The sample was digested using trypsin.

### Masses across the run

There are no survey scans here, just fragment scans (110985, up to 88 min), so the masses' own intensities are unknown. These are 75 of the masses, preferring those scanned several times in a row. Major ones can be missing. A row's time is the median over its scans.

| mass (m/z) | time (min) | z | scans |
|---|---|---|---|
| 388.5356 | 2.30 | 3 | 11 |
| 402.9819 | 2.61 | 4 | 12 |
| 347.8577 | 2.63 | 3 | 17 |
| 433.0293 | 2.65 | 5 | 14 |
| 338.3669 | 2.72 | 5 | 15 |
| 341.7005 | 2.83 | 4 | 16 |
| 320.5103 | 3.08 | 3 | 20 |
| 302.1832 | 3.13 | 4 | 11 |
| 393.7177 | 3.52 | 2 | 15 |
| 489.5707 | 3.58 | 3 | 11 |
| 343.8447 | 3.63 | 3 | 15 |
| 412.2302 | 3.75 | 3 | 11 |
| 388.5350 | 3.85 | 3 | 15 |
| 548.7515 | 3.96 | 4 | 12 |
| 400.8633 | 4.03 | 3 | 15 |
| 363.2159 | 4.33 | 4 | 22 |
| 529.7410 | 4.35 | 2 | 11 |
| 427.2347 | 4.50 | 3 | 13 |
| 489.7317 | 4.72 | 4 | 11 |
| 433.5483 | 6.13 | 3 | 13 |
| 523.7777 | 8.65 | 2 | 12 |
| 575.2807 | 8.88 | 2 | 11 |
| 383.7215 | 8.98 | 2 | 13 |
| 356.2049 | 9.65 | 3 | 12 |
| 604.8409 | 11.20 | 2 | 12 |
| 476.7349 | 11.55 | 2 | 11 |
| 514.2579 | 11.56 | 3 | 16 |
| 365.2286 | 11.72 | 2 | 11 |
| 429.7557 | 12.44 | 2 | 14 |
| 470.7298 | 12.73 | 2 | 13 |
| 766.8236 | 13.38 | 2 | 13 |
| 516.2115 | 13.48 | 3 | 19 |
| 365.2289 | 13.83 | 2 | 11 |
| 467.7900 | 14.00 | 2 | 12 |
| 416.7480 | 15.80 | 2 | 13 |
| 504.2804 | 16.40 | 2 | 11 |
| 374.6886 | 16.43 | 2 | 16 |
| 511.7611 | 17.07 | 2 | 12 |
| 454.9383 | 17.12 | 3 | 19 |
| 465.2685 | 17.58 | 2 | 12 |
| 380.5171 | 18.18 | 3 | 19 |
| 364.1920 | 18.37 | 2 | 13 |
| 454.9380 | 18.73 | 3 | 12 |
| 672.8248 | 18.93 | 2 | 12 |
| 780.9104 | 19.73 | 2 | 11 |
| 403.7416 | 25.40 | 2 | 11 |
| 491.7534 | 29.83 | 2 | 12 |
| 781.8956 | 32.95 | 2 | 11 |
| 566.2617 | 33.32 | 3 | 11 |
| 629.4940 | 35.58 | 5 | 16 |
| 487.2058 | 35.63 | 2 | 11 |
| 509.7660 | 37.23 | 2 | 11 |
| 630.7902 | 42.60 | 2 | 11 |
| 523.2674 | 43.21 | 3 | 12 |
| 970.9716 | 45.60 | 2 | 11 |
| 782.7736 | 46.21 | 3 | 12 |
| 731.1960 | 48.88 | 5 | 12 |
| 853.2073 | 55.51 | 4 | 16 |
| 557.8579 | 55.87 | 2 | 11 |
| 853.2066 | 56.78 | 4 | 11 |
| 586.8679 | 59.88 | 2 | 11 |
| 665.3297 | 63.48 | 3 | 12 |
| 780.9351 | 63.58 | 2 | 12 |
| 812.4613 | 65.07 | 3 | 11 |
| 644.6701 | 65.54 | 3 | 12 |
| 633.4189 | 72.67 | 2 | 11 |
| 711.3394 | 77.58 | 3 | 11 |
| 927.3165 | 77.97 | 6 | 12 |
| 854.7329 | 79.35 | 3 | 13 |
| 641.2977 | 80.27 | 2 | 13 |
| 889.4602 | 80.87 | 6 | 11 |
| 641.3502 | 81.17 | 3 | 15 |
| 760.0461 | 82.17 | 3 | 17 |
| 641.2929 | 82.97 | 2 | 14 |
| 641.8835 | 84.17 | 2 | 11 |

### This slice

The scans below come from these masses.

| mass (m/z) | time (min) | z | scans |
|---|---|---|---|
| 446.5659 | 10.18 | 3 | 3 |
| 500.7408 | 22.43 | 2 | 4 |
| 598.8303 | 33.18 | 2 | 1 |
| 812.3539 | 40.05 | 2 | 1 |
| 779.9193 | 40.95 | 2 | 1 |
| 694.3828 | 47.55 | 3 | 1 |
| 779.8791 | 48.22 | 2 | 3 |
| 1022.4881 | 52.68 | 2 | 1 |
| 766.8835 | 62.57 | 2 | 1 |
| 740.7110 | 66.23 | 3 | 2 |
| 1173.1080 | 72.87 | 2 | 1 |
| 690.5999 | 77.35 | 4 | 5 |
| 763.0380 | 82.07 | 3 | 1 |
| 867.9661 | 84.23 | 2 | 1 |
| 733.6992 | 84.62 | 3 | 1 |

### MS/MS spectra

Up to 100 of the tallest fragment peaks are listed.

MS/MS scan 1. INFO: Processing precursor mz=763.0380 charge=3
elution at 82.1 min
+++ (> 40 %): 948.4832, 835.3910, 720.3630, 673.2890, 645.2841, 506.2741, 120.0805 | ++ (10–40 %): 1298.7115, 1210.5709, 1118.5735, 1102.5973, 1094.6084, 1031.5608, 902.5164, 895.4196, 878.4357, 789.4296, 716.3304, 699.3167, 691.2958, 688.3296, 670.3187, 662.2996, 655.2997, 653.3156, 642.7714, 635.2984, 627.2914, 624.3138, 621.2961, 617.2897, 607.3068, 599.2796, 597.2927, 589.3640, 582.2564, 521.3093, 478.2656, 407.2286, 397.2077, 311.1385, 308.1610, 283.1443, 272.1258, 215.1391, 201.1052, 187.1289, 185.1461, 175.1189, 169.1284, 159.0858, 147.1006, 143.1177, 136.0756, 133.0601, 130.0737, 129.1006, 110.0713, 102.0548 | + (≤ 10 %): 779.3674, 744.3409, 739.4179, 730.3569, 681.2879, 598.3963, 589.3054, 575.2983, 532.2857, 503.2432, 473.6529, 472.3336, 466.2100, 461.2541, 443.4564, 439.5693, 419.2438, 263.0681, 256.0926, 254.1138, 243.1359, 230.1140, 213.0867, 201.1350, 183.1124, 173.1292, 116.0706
Best candidate: YFAEAIAEASDGLLDVDSPFR with an M+1 precursor (99%)
Fragment matches:
* 175.1189 = y1
* 419.2438 = y3
* 506.2741 = y4
* 621.2961 = y5
* 720.3630 = y6
* 835.3910 = y7
* 948.4832 = y8
* 1118.5735 = y10
* 311.1385 = b2
* 582.2564 = b5
* 895.4196 = b8
* 283.1443 = a2
* 254.1138 = int. AEA-H2O
* 272.1258 = int. AEA
* 102.0548 = imm(E)
* 120.0805 = imm(F)
* 136.0756 = imm(Y)

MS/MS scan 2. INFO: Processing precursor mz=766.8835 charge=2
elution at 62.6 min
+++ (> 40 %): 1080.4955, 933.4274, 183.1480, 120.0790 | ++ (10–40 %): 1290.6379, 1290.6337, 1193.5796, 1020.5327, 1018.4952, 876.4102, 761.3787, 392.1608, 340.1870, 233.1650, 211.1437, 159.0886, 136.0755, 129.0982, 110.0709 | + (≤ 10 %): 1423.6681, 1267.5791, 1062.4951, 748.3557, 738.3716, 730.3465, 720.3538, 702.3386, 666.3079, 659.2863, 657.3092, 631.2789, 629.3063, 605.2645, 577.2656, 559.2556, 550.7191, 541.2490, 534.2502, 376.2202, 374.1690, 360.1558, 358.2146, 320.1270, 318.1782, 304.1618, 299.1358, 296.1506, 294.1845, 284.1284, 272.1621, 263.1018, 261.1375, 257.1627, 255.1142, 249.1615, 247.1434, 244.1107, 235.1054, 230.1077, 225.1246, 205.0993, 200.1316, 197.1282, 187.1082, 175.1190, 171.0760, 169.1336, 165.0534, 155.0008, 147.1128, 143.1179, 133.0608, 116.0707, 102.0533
Best candidate: [Acetyl]-SIPIFGDQVTEER (99%)
Fragment matches:
* 175.1190 = y1
* 304.1618 = y2
* 534.2502 = y4
* 761.3787 = y6
* 876.4102 = y7
* 933.4274 = y8
* 1080.4955 = y9
* 1193.5796 = y10
* 1290.6337 = y11
* 340.1870 = b3
* 1062.4951 = y9-H2O
* 225.1246 = b2-H2O
* 102.0533 = a1
* 183.1480 = int. IP-CO
* 205.0993 = int. FG
* 211.1437 = int. IP
* 320.1270 = int. FGD
* 358.2146 = int. PIF
* 120.0790 = imm(F)

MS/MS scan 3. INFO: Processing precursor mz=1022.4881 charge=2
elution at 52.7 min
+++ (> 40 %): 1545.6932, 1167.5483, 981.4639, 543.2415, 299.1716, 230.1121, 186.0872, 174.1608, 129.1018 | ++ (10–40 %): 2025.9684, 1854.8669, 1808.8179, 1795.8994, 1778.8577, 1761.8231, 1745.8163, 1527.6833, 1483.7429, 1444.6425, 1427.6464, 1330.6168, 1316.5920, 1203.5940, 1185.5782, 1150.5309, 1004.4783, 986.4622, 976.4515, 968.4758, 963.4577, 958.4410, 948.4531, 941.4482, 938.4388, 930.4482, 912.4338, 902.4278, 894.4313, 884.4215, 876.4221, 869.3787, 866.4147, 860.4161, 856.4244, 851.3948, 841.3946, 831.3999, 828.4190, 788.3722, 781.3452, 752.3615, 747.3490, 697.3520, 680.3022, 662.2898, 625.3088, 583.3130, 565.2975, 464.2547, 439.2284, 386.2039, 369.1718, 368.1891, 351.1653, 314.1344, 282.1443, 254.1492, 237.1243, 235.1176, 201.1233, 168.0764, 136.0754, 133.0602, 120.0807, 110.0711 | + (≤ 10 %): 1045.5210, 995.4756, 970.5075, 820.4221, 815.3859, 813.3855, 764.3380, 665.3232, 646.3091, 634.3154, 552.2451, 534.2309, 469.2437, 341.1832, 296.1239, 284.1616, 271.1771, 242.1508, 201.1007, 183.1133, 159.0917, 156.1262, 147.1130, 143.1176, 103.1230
Best candidate: QGISLTNYWSLTHPSEPN (99%)
Fragment matches:
* 133.0602 = y1
* 230.1121 = y2
* 543.2415 = y5
* 680.3022 = y6
* 781.3452 = y7
* 894.4313 = y8
* 981.4639 = y9
* 1167.5483 = y10
* 1330.6168 = y11
* 1444.6425 = y12
* 1545.6932 = y13
* 1745.8163 = y15
* 186.0872 = b2
* 299.1716 = b3
* 386.2039 = b4
* 662.2898 = y6-H2O
* 876.4221 = y8-H2O
* 963.4577 = y9-H2O
* 1427.6464 = y12-NH3
* 1527.6833 = y13-H2O
* 764.3380 = y13-H2O^2+
* 168.0764 = b2-H2O
* 282.1443 = b3-NH3
* 368.1891 = b4-H2O
* 369.1718 = b4-NH3
* 583.3130 = b6-NH3
* 697.3520 = b7-NH3
* 860.4161 = b8-NH3
* 1045.5210 = b9-H2O
* 1483.7429 = b13-H2O
* 271.1771 = a3
* 183.1133 = int. IS-H2O
* 201.1233 = int. IS
* 235.1176 = int. HP
* 296.1239 = int. PSE-H2O
* 314.1344 = int. PSE
* 439.2284 = int. SLTH
* 110.0711 = imm(H)
* 136.0754 = imm(Y)
* 159.0917 = imm(W)

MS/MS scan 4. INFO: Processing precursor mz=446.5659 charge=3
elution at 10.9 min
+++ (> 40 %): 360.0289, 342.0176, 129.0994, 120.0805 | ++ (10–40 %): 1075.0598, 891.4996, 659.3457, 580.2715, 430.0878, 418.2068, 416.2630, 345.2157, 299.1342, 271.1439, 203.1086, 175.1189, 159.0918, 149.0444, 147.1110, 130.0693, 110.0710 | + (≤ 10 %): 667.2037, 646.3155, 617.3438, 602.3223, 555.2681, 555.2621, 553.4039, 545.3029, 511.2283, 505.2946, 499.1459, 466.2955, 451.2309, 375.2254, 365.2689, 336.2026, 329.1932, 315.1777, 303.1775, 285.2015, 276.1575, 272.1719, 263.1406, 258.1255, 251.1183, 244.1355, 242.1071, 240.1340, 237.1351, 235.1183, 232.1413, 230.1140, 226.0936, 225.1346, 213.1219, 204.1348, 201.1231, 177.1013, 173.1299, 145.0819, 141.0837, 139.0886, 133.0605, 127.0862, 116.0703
Best candidate: VHVDEVGGEALGR (99%)
Fragment matches:
* 175.1189 = y1
* 232.1413 = y2
* 416.2630 = y4
* 545.3029 = y5
* 602.3223 = y6
* 659.3457 = y7
* 237.1351 = b2
* 336.2026 = b3
* 451.2309 = b4
* 580.2715 = b5
* 110.0710 = imm(H)

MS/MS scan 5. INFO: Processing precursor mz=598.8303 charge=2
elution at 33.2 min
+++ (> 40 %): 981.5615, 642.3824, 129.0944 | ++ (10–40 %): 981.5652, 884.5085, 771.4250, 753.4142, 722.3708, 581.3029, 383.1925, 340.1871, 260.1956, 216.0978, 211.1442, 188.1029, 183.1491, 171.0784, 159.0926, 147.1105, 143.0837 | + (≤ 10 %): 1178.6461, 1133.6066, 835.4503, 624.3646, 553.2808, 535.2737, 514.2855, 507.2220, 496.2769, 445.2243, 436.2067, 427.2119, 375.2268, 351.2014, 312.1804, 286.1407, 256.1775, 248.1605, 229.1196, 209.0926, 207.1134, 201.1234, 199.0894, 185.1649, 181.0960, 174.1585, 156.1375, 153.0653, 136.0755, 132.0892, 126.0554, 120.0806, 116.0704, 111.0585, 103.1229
Best candidate: NTPLEPGLDLK (99%)
Fragment matches:
* 147.1105 = y1
* 260.1956 = y2
* 375.2268 = y3
* 642.3824 = y6
* 771.4250 = y7
* 884.5085 = y8
* 981.5615 = y9
* 216.0978 = b2
* 753.4142 = y7-H2O
* 188.1029 = a2
* 183.1491 = int. PL-CO
* 201.1234 = int. LD-CO
* 211.1442 = int. PL
* 229.1196 = int. LD
* 286.1407 = int. GLD
* 340.1871 = int. PLE
* 383.1925 = int. PGLD
* 496.2769 = int. PGLDL

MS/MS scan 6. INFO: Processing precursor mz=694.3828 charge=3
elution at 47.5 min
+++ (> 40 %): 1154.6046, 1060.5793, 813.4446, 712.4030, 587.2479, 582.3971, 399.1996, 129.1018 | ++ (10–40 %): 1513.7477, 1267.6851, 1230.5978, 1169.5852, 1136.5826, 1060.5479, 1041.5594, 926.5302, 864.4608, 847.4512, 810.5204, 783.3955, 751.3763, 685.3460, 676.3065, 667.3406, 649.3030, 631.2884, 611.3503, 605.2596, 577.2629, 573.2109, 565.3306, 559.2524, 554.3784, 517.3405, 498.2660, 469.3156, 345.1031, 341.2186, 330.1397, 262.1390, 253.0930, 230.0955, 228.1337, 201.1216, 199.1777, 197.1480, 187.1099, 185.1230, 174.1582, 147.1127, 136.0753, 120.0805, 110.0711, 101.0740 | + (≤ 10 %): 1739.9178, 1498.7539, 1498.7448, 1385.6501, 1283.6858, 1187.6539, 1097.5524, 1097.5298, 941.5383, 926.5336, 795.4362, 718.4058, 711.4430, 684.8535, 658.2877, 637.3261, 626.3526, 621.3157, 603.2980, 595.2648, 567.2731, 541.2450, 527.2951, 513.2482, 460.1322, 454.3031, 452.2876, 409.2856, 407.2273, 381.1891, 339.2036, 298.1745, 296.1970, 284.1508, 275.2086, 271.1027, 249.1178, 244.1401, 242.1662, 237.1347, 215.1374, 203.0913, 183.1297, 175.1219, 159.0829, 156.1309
Best candidate: KLNLILDDGGDLTTLVHDK with an M+1 precursor (99%)
Fragment matches:
* 147.1127 = y1
* 262.1390 = y2
* 399.1996 = y3
* 498.2660 = y4
* 611.3503 = y5
* 712.4030 = y6
* 813.4446 = y7
* 407.2273 = y7^2+
* 926.5302 = y8
* 1041.5594 = y9
* 1385.6501 = y13
* 1498.7448 = y14
* 469.3156 = b4
* 582.3971 = b5
* 810.5204 = b7
* 1154.6046 = b11
* 1267.6851 = b12
* 129.1018 = y1-H2O
* 381.1891 = y3-H2O
* 795.4362 = y7-H2O
* 339.2036 = b3-NH3
* 452.2876 = b4-NH3
* 1136.5826 = b11-H2O
* 341.2186 = int. LNL
* 345.1031 = int. DDGG
* 454.3031 = int. LNLI
* 110.0711 = imm(H)

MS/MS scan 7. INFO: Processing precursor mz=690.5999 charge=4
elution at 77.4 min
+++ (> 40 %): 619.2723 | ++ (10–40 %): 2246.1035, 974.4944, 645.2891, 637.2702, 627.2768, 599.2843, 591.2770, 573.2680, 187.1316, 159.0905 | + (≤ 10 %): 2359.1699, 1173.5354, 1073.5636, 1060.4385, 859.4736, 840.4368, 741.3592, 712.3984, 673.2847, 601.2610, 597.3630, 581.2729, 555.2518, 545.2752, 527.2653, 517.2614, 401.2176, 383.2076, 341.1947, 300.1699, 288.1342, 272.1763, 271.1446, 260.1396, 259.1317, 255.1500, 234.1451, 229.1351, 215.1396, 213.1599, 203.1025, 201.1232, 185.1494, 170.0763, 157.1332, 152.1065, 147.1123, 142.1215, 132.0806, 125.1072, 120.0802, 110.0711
Best candidate: LTWLADTDDKVEADLVDFDHLISK (90%)
Fragment matches:
* 147.1123 = y1
* 234.1451 = y2
* 712.3984 = y6
* 859.4736 = y7
* 974.4944 = y8
* 1073.5636 = y9
* 2246.1035 = y20
* 2359.1699 = y21
* 215.1396 = b2
* 401.2176 = b3
* 383.2076 = b3-H2O
* 110.0711 = imm(H)
* 120.0802 = imm(F)
* 159.0905 = imm(W)

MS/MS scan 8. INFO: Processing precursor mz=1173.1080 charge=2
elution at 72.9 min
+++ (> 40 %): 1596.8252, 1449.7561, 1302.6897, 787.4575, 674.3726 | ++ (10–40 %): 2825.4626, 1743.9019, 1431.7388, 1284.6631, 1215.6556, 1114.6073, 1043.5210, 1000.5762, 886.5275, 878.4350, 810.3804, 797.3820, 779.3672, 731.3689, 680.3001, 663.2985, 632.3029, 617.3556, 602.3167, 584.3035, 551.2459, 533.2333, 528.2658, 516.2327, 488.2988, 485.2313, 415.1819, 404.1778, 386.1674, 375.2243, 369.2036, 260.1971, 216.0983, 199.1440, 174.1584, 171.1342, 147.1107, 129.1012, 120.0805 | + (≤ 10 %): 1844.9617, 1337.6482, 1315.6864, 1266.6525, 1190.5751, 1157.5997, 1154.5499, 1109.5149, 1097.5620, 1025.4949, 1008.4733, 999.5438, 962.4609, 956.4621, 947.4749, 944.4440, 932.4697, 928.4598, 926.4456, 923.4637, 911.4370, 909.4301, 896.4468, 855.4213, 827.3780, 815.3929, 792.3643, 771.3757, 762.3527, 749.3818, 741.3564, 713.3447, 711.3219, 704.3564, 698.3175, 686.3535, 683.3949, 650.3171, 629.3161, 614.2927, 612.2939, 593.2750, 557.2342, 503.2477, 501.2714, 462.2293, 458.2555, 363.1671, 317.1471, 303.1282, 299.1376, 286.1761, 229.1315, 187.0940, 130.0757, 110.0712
Best candidate: VVSTNTFFFSTNNVIGEIDIK (99%)
Fragment matches:
* 147.1107 = y1
* 260.1971 = y2
* 375.2243 = y3
* 617.3556 = y5
* 674.3726 = y6
* 787.4575 = y7
* 886.5275 = y8
* 1000.5762 = y9
* 1114.6073 = y10
* 1215.6556 = y11
* 1302.6897 = y12
* 1449.7561 = y13
* 1596.8252 = y14
* 1743.9019 = y15
* 1844.9617 = y16
* 199.1440 = b2
* 286.1761 = b3
* 501.2714 = b5
* 602.3167 = b6
* 749.3818 = b7
* 896.4468 = b8
* 1043.5210 = b9
* 129.1012 = y1-H2O
* 1284.6631 = y12-H2O
* 1431.7388 = y13-H2O
* 584.3035 = b6-H2O
* 731.3689 = b7-H2O
* 878.4350 = b8-H2O
* 1025.4949 = b9-H2O
* 216.0983 = int. TN
* 299.1376 = int. TNT-H2O
* 303.1282 = int. STN
* 317.1471 = int. TNT
* 363.1671 = int. NTF
* 404.1778 = int. STNT
* 415.1819 = int. GEID
* 120.0805 = imm(F)

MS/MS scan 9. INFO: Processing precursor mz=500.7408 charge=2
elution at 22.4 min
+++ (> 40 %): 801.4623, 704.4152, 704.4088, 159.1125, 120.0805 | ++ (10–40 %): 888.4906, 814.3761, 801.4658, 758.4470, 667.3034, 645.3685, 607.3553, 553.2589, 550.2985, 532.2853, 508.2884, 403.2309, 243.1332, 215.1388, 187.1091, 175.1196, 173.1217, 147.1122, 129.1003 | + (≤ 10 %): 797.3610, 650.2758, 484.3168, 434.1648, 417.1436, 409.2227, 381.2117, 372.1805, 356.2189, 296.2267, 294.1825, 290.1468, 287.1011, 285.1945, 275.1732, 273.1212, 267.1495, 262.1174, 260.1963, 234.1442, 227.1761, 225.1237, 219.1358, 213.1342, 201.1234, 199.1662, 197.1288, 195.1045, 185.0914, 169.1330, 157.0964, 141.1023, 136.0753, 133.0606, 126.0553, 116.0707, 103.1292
Best candidate: SVFNGDFSK (99%)
Fragment matches:
* 147.1122 = y1
* 234.1442 = y2
* 381.2117 = y3
* 553.2589 = y5
* 667.3034 = y6
* 814.3761 = y7
* 187.1091 = b2
* 129.1003 = y1-H2O
* 650.2758 = y6-NH3
* 159.1125 = a2
* 434.1648 = int. FNGD
* 120.0805 = imm(F)

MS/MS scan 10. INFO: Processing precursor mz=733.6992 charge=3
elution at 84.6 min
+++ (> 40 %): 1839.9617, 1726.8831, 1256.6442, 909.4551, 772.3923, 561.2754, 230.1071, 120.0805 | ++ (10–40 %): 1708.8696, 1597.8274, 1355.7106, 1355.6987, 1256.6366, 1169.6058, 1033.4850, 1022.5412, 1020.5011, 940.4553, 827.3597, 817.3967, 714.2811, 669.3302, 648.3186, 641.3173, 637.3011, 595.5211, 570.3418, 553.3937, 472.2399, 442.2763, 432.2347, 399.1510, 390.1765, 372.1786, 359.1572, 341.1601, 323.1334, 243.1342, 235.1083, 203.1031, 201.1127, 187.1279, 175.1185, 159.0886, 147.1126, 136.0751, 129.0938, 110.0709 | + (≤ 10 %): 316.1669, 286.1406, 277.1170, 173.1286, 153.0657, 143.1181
Best candidate: [Acetyl]-STELEELVSFLHSDQPAVR (99%)
Fragment matches:
* 175.1185 = y1
* 442.2763 = y4
* 570.3418 = y5
* 772.3923 = y7
* 909.4551 = y8
* 1022.5412 = y9
* 1169.6058 = y10
* 1256.6366 = y11
* 1355.7106 = y12
* 1597.8274 = y14
* 1726.8831 = y15
* 1839.9617 = y16
* 1708.8696 = y15-H2O
* 203.1031 = a2
* 235.1083 = int. SF
* 243.1342 = int. EL
* 372.1786 = int. ELE
* 110.0709 = imm(H)
* 120.0805 = imm(F)

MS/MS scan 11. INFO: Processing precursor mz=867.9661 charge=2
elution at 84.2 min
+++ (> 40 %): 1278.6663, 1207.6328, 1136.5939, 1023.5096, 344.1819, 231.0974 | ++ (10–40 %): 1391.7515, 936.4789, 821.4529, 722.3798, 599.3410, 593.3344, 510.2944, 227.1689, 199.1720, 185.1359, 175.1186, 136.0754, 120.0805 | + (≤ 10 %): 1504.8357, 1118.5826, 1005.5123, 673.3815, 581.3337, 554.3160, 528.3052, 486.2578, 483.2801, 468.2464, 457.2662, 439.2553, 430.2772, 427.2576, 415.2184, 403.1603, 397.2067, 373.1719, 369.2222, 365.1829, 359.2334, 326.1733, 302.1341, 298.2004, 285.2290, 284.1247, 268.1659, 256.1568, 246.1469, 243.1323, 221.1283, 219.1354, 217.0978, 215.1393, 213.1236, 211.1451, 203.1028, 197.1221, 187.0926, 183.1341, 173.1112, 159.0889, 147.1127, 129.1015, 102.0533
Best candidate: TELLAALSDVEYAIAR (99%)
Fragment matches:
* 175.1186 = y1
* 430.2772 = y4
* 593.3344 = y5
* 722.3798 = y6
* 821.4529 = y7
* 936.4789 = y8
* 1023.5096 = y9
* 1136.5939 = y10
* 1207.6328 = y11
* 1278.6663 = y12
* 1391.7515 = y13
* 1504.8357 = y14
* 231.0974 = b2
* 344.1819 = b3
* 457.2662 = b4
* 528.3052 = b5
* 599.3410 = b6
* 1118.5826 = y10-H2O
* 326.1733 = b3-H2O
* 439.2553 = b4-H2O
* 510.2944 = b5-H2O
* 581.3337 = b6-H2O
* 203.1028 = a2
* 215.1393 = int. EL-CO
* 243.1323 = int. EL
* 284.1247 = int. SDV-H2O
* 302.1341 = int. SDV
* 415.2184 = int. LSDV
* 427.2576 = int. ELLA
* 136.0754 = imm(Y)

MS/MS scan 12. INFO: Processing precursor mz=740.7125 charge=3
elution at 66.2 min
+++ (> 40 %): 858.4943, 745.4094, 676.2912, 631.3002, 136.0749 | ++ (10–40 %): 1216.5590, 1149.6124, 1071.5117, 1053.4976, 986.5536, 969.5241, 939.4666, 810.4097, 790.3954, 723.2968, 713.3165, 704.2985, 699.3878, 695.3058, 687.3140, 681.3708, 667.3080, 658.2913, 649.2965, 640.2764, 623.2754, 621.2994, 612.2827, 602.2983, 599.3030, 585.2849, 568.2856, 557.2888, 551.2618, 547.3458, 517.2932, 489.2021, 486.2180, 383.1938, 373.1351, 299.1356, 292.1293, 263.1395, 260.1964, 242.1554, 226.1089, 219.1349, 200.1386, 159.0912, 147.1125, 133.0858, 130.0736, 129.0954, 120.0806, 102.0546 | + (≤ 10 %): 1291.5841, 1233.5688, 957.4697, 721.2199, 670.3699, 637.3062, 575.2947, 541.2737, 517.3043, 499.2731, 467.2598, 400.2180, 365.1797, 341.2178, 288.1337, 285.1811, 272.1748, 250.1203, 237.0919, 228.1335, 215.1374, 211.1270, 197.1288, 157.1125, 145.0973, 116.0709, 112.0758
Best candidate: QVATWIEENYQLLDEQIK (99%)
Fragment matches:
* 147.1125 = y1
* 260.1964 = y2
* 517.2932 = y4
* 745.4094 = y6
* 858.4943 = y7
* 986.5536 = y8
* 1149.6124 = y9
* 228.1335 = b2
* 400.2180 = b4
* 699.3878 = b6
* 957.4697 = b8
* 1071.5117 = b9
* 969.5241 = y8-NH3
* 383.1938 = b4-NH3
* 568.2856 = b5-H2O
* 681.3708 = b6-H2O
* 810.4097 = b7-H2O
* 939.4666 = b8-H2O
* 1053.4976 = b9-H2O
* 1216.5590 = b10-H2O
* 200.1386 = a2
* 373.1351 = int. EEN
* 486.2180 = int. IEEN
* 102.0546 = imm(E)
* 136.0749 = imm(Y)
* 159.0912 = imm(W)

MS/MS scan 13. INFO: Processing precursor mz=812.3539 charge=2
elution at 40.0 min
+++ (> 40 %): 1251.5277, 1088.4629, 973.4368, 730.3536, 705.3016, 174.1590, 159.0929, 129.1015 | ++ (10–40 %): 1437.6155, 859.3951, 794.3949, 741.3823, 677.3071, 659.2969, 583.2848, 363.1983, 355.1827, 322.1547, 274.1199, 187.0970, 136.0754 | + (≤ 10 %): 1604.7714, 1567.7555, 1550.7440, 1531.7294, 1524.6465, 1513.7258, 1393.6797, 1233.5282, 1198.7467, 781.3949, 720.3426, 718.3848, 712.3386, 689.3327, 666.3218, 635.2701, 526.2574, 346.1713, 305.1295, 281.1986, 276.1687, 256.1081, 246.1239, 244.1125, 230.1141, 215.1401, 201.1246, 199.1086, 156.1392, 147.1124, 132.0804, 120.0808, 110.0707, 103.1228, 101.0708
Best candidate: VSWYDNEFGYSTR (99%)
Fragment matches:
* 276.1687 = y2
* 363.1983 = y3
* 526.2574 = y4
* 583.2848 = y5
* 730.3536 = y6
* 859.3951 = y7
* 973.4368 = y8
* 1088.4629 = y9
* 1251.5277 = y10
* 1437.6155 = y11
* 1524.6465 = y12
* 346.1713 = y3-NH3
* 712.3386 = y6-H2O
* 1233.5282 = y10-H2O
* 246.1239 = int. SW-CO
* 256.1081 = int. SW-H2O
* 274.1199 = int. SW
* 120.0808 = imm(F)
* 136.0754 = imm(Y)
* 159.0929 = imm(W)

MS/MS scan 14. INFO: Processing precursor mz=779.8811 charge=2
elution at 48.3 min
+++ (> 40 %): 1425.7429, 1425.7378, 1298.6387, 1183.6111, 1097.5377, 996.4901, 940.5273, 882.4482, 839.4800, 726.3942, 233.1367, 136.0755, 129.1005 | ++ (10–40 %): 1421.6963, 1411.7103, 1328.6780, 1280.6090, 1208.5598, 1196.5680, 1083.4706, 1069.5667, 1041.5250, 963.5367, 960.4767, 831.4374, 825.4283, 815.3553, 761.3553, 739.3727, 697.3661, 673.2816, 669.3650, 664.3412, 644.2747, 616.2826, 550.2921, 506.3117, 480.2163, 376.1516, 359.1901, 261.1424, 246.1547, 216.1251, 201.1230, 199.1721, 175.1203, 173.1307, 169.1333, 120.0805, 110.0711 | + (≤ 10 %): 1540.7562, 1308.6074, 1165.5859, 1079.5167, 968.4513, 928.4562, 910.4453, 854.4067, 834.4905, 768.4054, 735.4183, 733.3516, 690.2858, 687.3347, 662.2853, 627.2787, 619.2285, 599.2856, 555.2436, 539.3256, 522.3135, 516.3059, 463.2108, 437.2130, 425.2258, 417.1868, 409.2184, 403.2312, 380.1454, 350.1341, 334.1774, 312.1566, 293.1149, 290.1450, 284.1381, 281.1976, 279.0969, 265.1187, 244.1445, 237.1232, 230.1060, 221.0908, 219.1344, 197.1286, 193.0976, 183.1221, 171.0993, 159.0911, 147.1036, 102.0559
Best candidate: M[Oxidation]IDNETLGYFIAR (99%)
Fragment matches:
* 175.1203 = y1
* 246.1547 = y2
* 506.3117 = y4
* 669.3650 = y5
* 726.3942 = y6
* 839.4800 = y7
* 940.5273 = y8
* 1069.5667 = y9
* 1183.6111 = y10
* 1298.6387 = y11
* 1411.7103 = y12
* 376.1516 = b3
* 619.2285 = b5
* 1165.5859 = y10-H2O
* 1280.6090 = y11-H2O
* 697.3661 = y12-H2O^2+
* 197.1286 = b2-CH4SO
* 312.1566 = b3-CH4SO
* 555.2436 = b5-CH4SO
* 815.3553 = b7-H2O
* 102.0559 = imm(E)
* 120.0805 = imm(F)
* 136.0755 = imm(Y)
Likely interfering peptide: LGYETNGGAFFLDR, charge 2, m/z 780.38; its peaks: y2 290.1450, b3 334.1774, y3 403.2312, y6 768.4054, y7 825.4283, y8 882.4482, y9 996.4901, y10 1097.5377

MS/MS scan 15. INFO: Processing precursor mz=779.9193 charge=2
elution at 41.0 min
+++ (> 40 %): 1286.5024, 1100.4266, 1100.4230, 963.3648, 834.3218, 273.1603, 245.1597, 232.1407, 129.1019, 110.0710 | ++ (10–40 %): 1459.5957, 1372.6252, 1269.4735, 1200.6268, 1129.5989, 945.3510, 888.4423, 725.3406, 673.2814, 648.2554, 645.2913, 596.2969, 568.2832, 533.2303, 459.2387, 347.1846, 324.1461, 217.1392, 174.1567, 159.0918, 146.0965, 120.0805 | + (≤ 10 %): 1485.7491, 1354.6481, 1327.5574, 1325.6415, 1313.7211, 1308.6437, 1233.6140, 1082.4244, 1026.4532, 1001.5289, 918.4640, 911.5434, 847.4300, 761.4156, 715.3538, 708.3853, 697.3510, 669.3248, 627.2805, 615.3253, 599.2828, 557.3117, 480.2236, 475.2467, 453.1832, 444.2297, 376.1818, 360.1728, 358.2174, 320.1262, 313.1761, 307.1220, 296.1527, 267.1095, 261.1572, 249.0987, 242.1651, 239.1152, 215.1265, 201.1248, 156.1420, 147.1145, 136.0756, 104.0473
Best candidate: MIIAGAIGQEVVDNK with an M+1 precursor (90%)
Fragment matches:
* 147.1145 = y1
* 261.1572 = y2
* 376.1818 = y3
* 475.2467 = y4
* 888.4423 = y8
* 1001.5289 = y9
* 1129.5989 = y11
* 1200.6268 = y12
* 1313.7211 = y13
* 358.2174 = b3
* 557.3117 = b6
* 129.1019 = y1-H2O
* 217.1392 = a2

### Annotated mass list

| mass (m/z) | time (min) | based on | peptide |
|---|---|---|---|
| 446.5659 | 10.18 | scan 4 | VHVDEVGGEALGR |
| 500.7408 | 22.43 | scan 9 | SVFNGDFSK |
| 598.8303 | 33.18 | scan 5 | NTPLEPGLDLK |
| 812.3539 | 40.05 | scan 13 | VSWYDNEFGYSTR |
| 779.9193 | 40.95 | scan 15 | MIIAGAIGQEVVDNK with an M+1 precursor |
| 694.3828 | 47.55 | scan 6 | KLNLILDDGGDLTTLVHDK with an M+1 precursor |
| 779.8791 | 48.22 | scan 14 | M[Oxidation]IDNETLGYFIAR |
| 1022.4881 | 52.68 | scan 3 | QGISLTNYWSLTHPSEPN |
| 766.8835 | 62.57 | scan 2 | [Acetyl]-SIPIFGDQVTEER |
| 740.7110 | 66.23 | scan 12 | QVATWIEENYQLLDEQIK |
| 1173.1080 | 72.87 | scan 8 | VVSTNTFFFSTNNVIGEIDIK |
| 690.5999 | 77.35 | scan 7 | LTWLADTDDKVEADLVDFDHLISK |
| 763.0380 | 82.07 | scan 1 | YFAEAIAEASDGLLDVDSPFR with an M+1 precursor |
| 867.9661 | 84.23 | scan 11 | TELLAALSDVEYAIAR |
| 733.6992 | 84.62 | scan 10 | [Acetyl]-STELEELVSFLHSDQPAVR |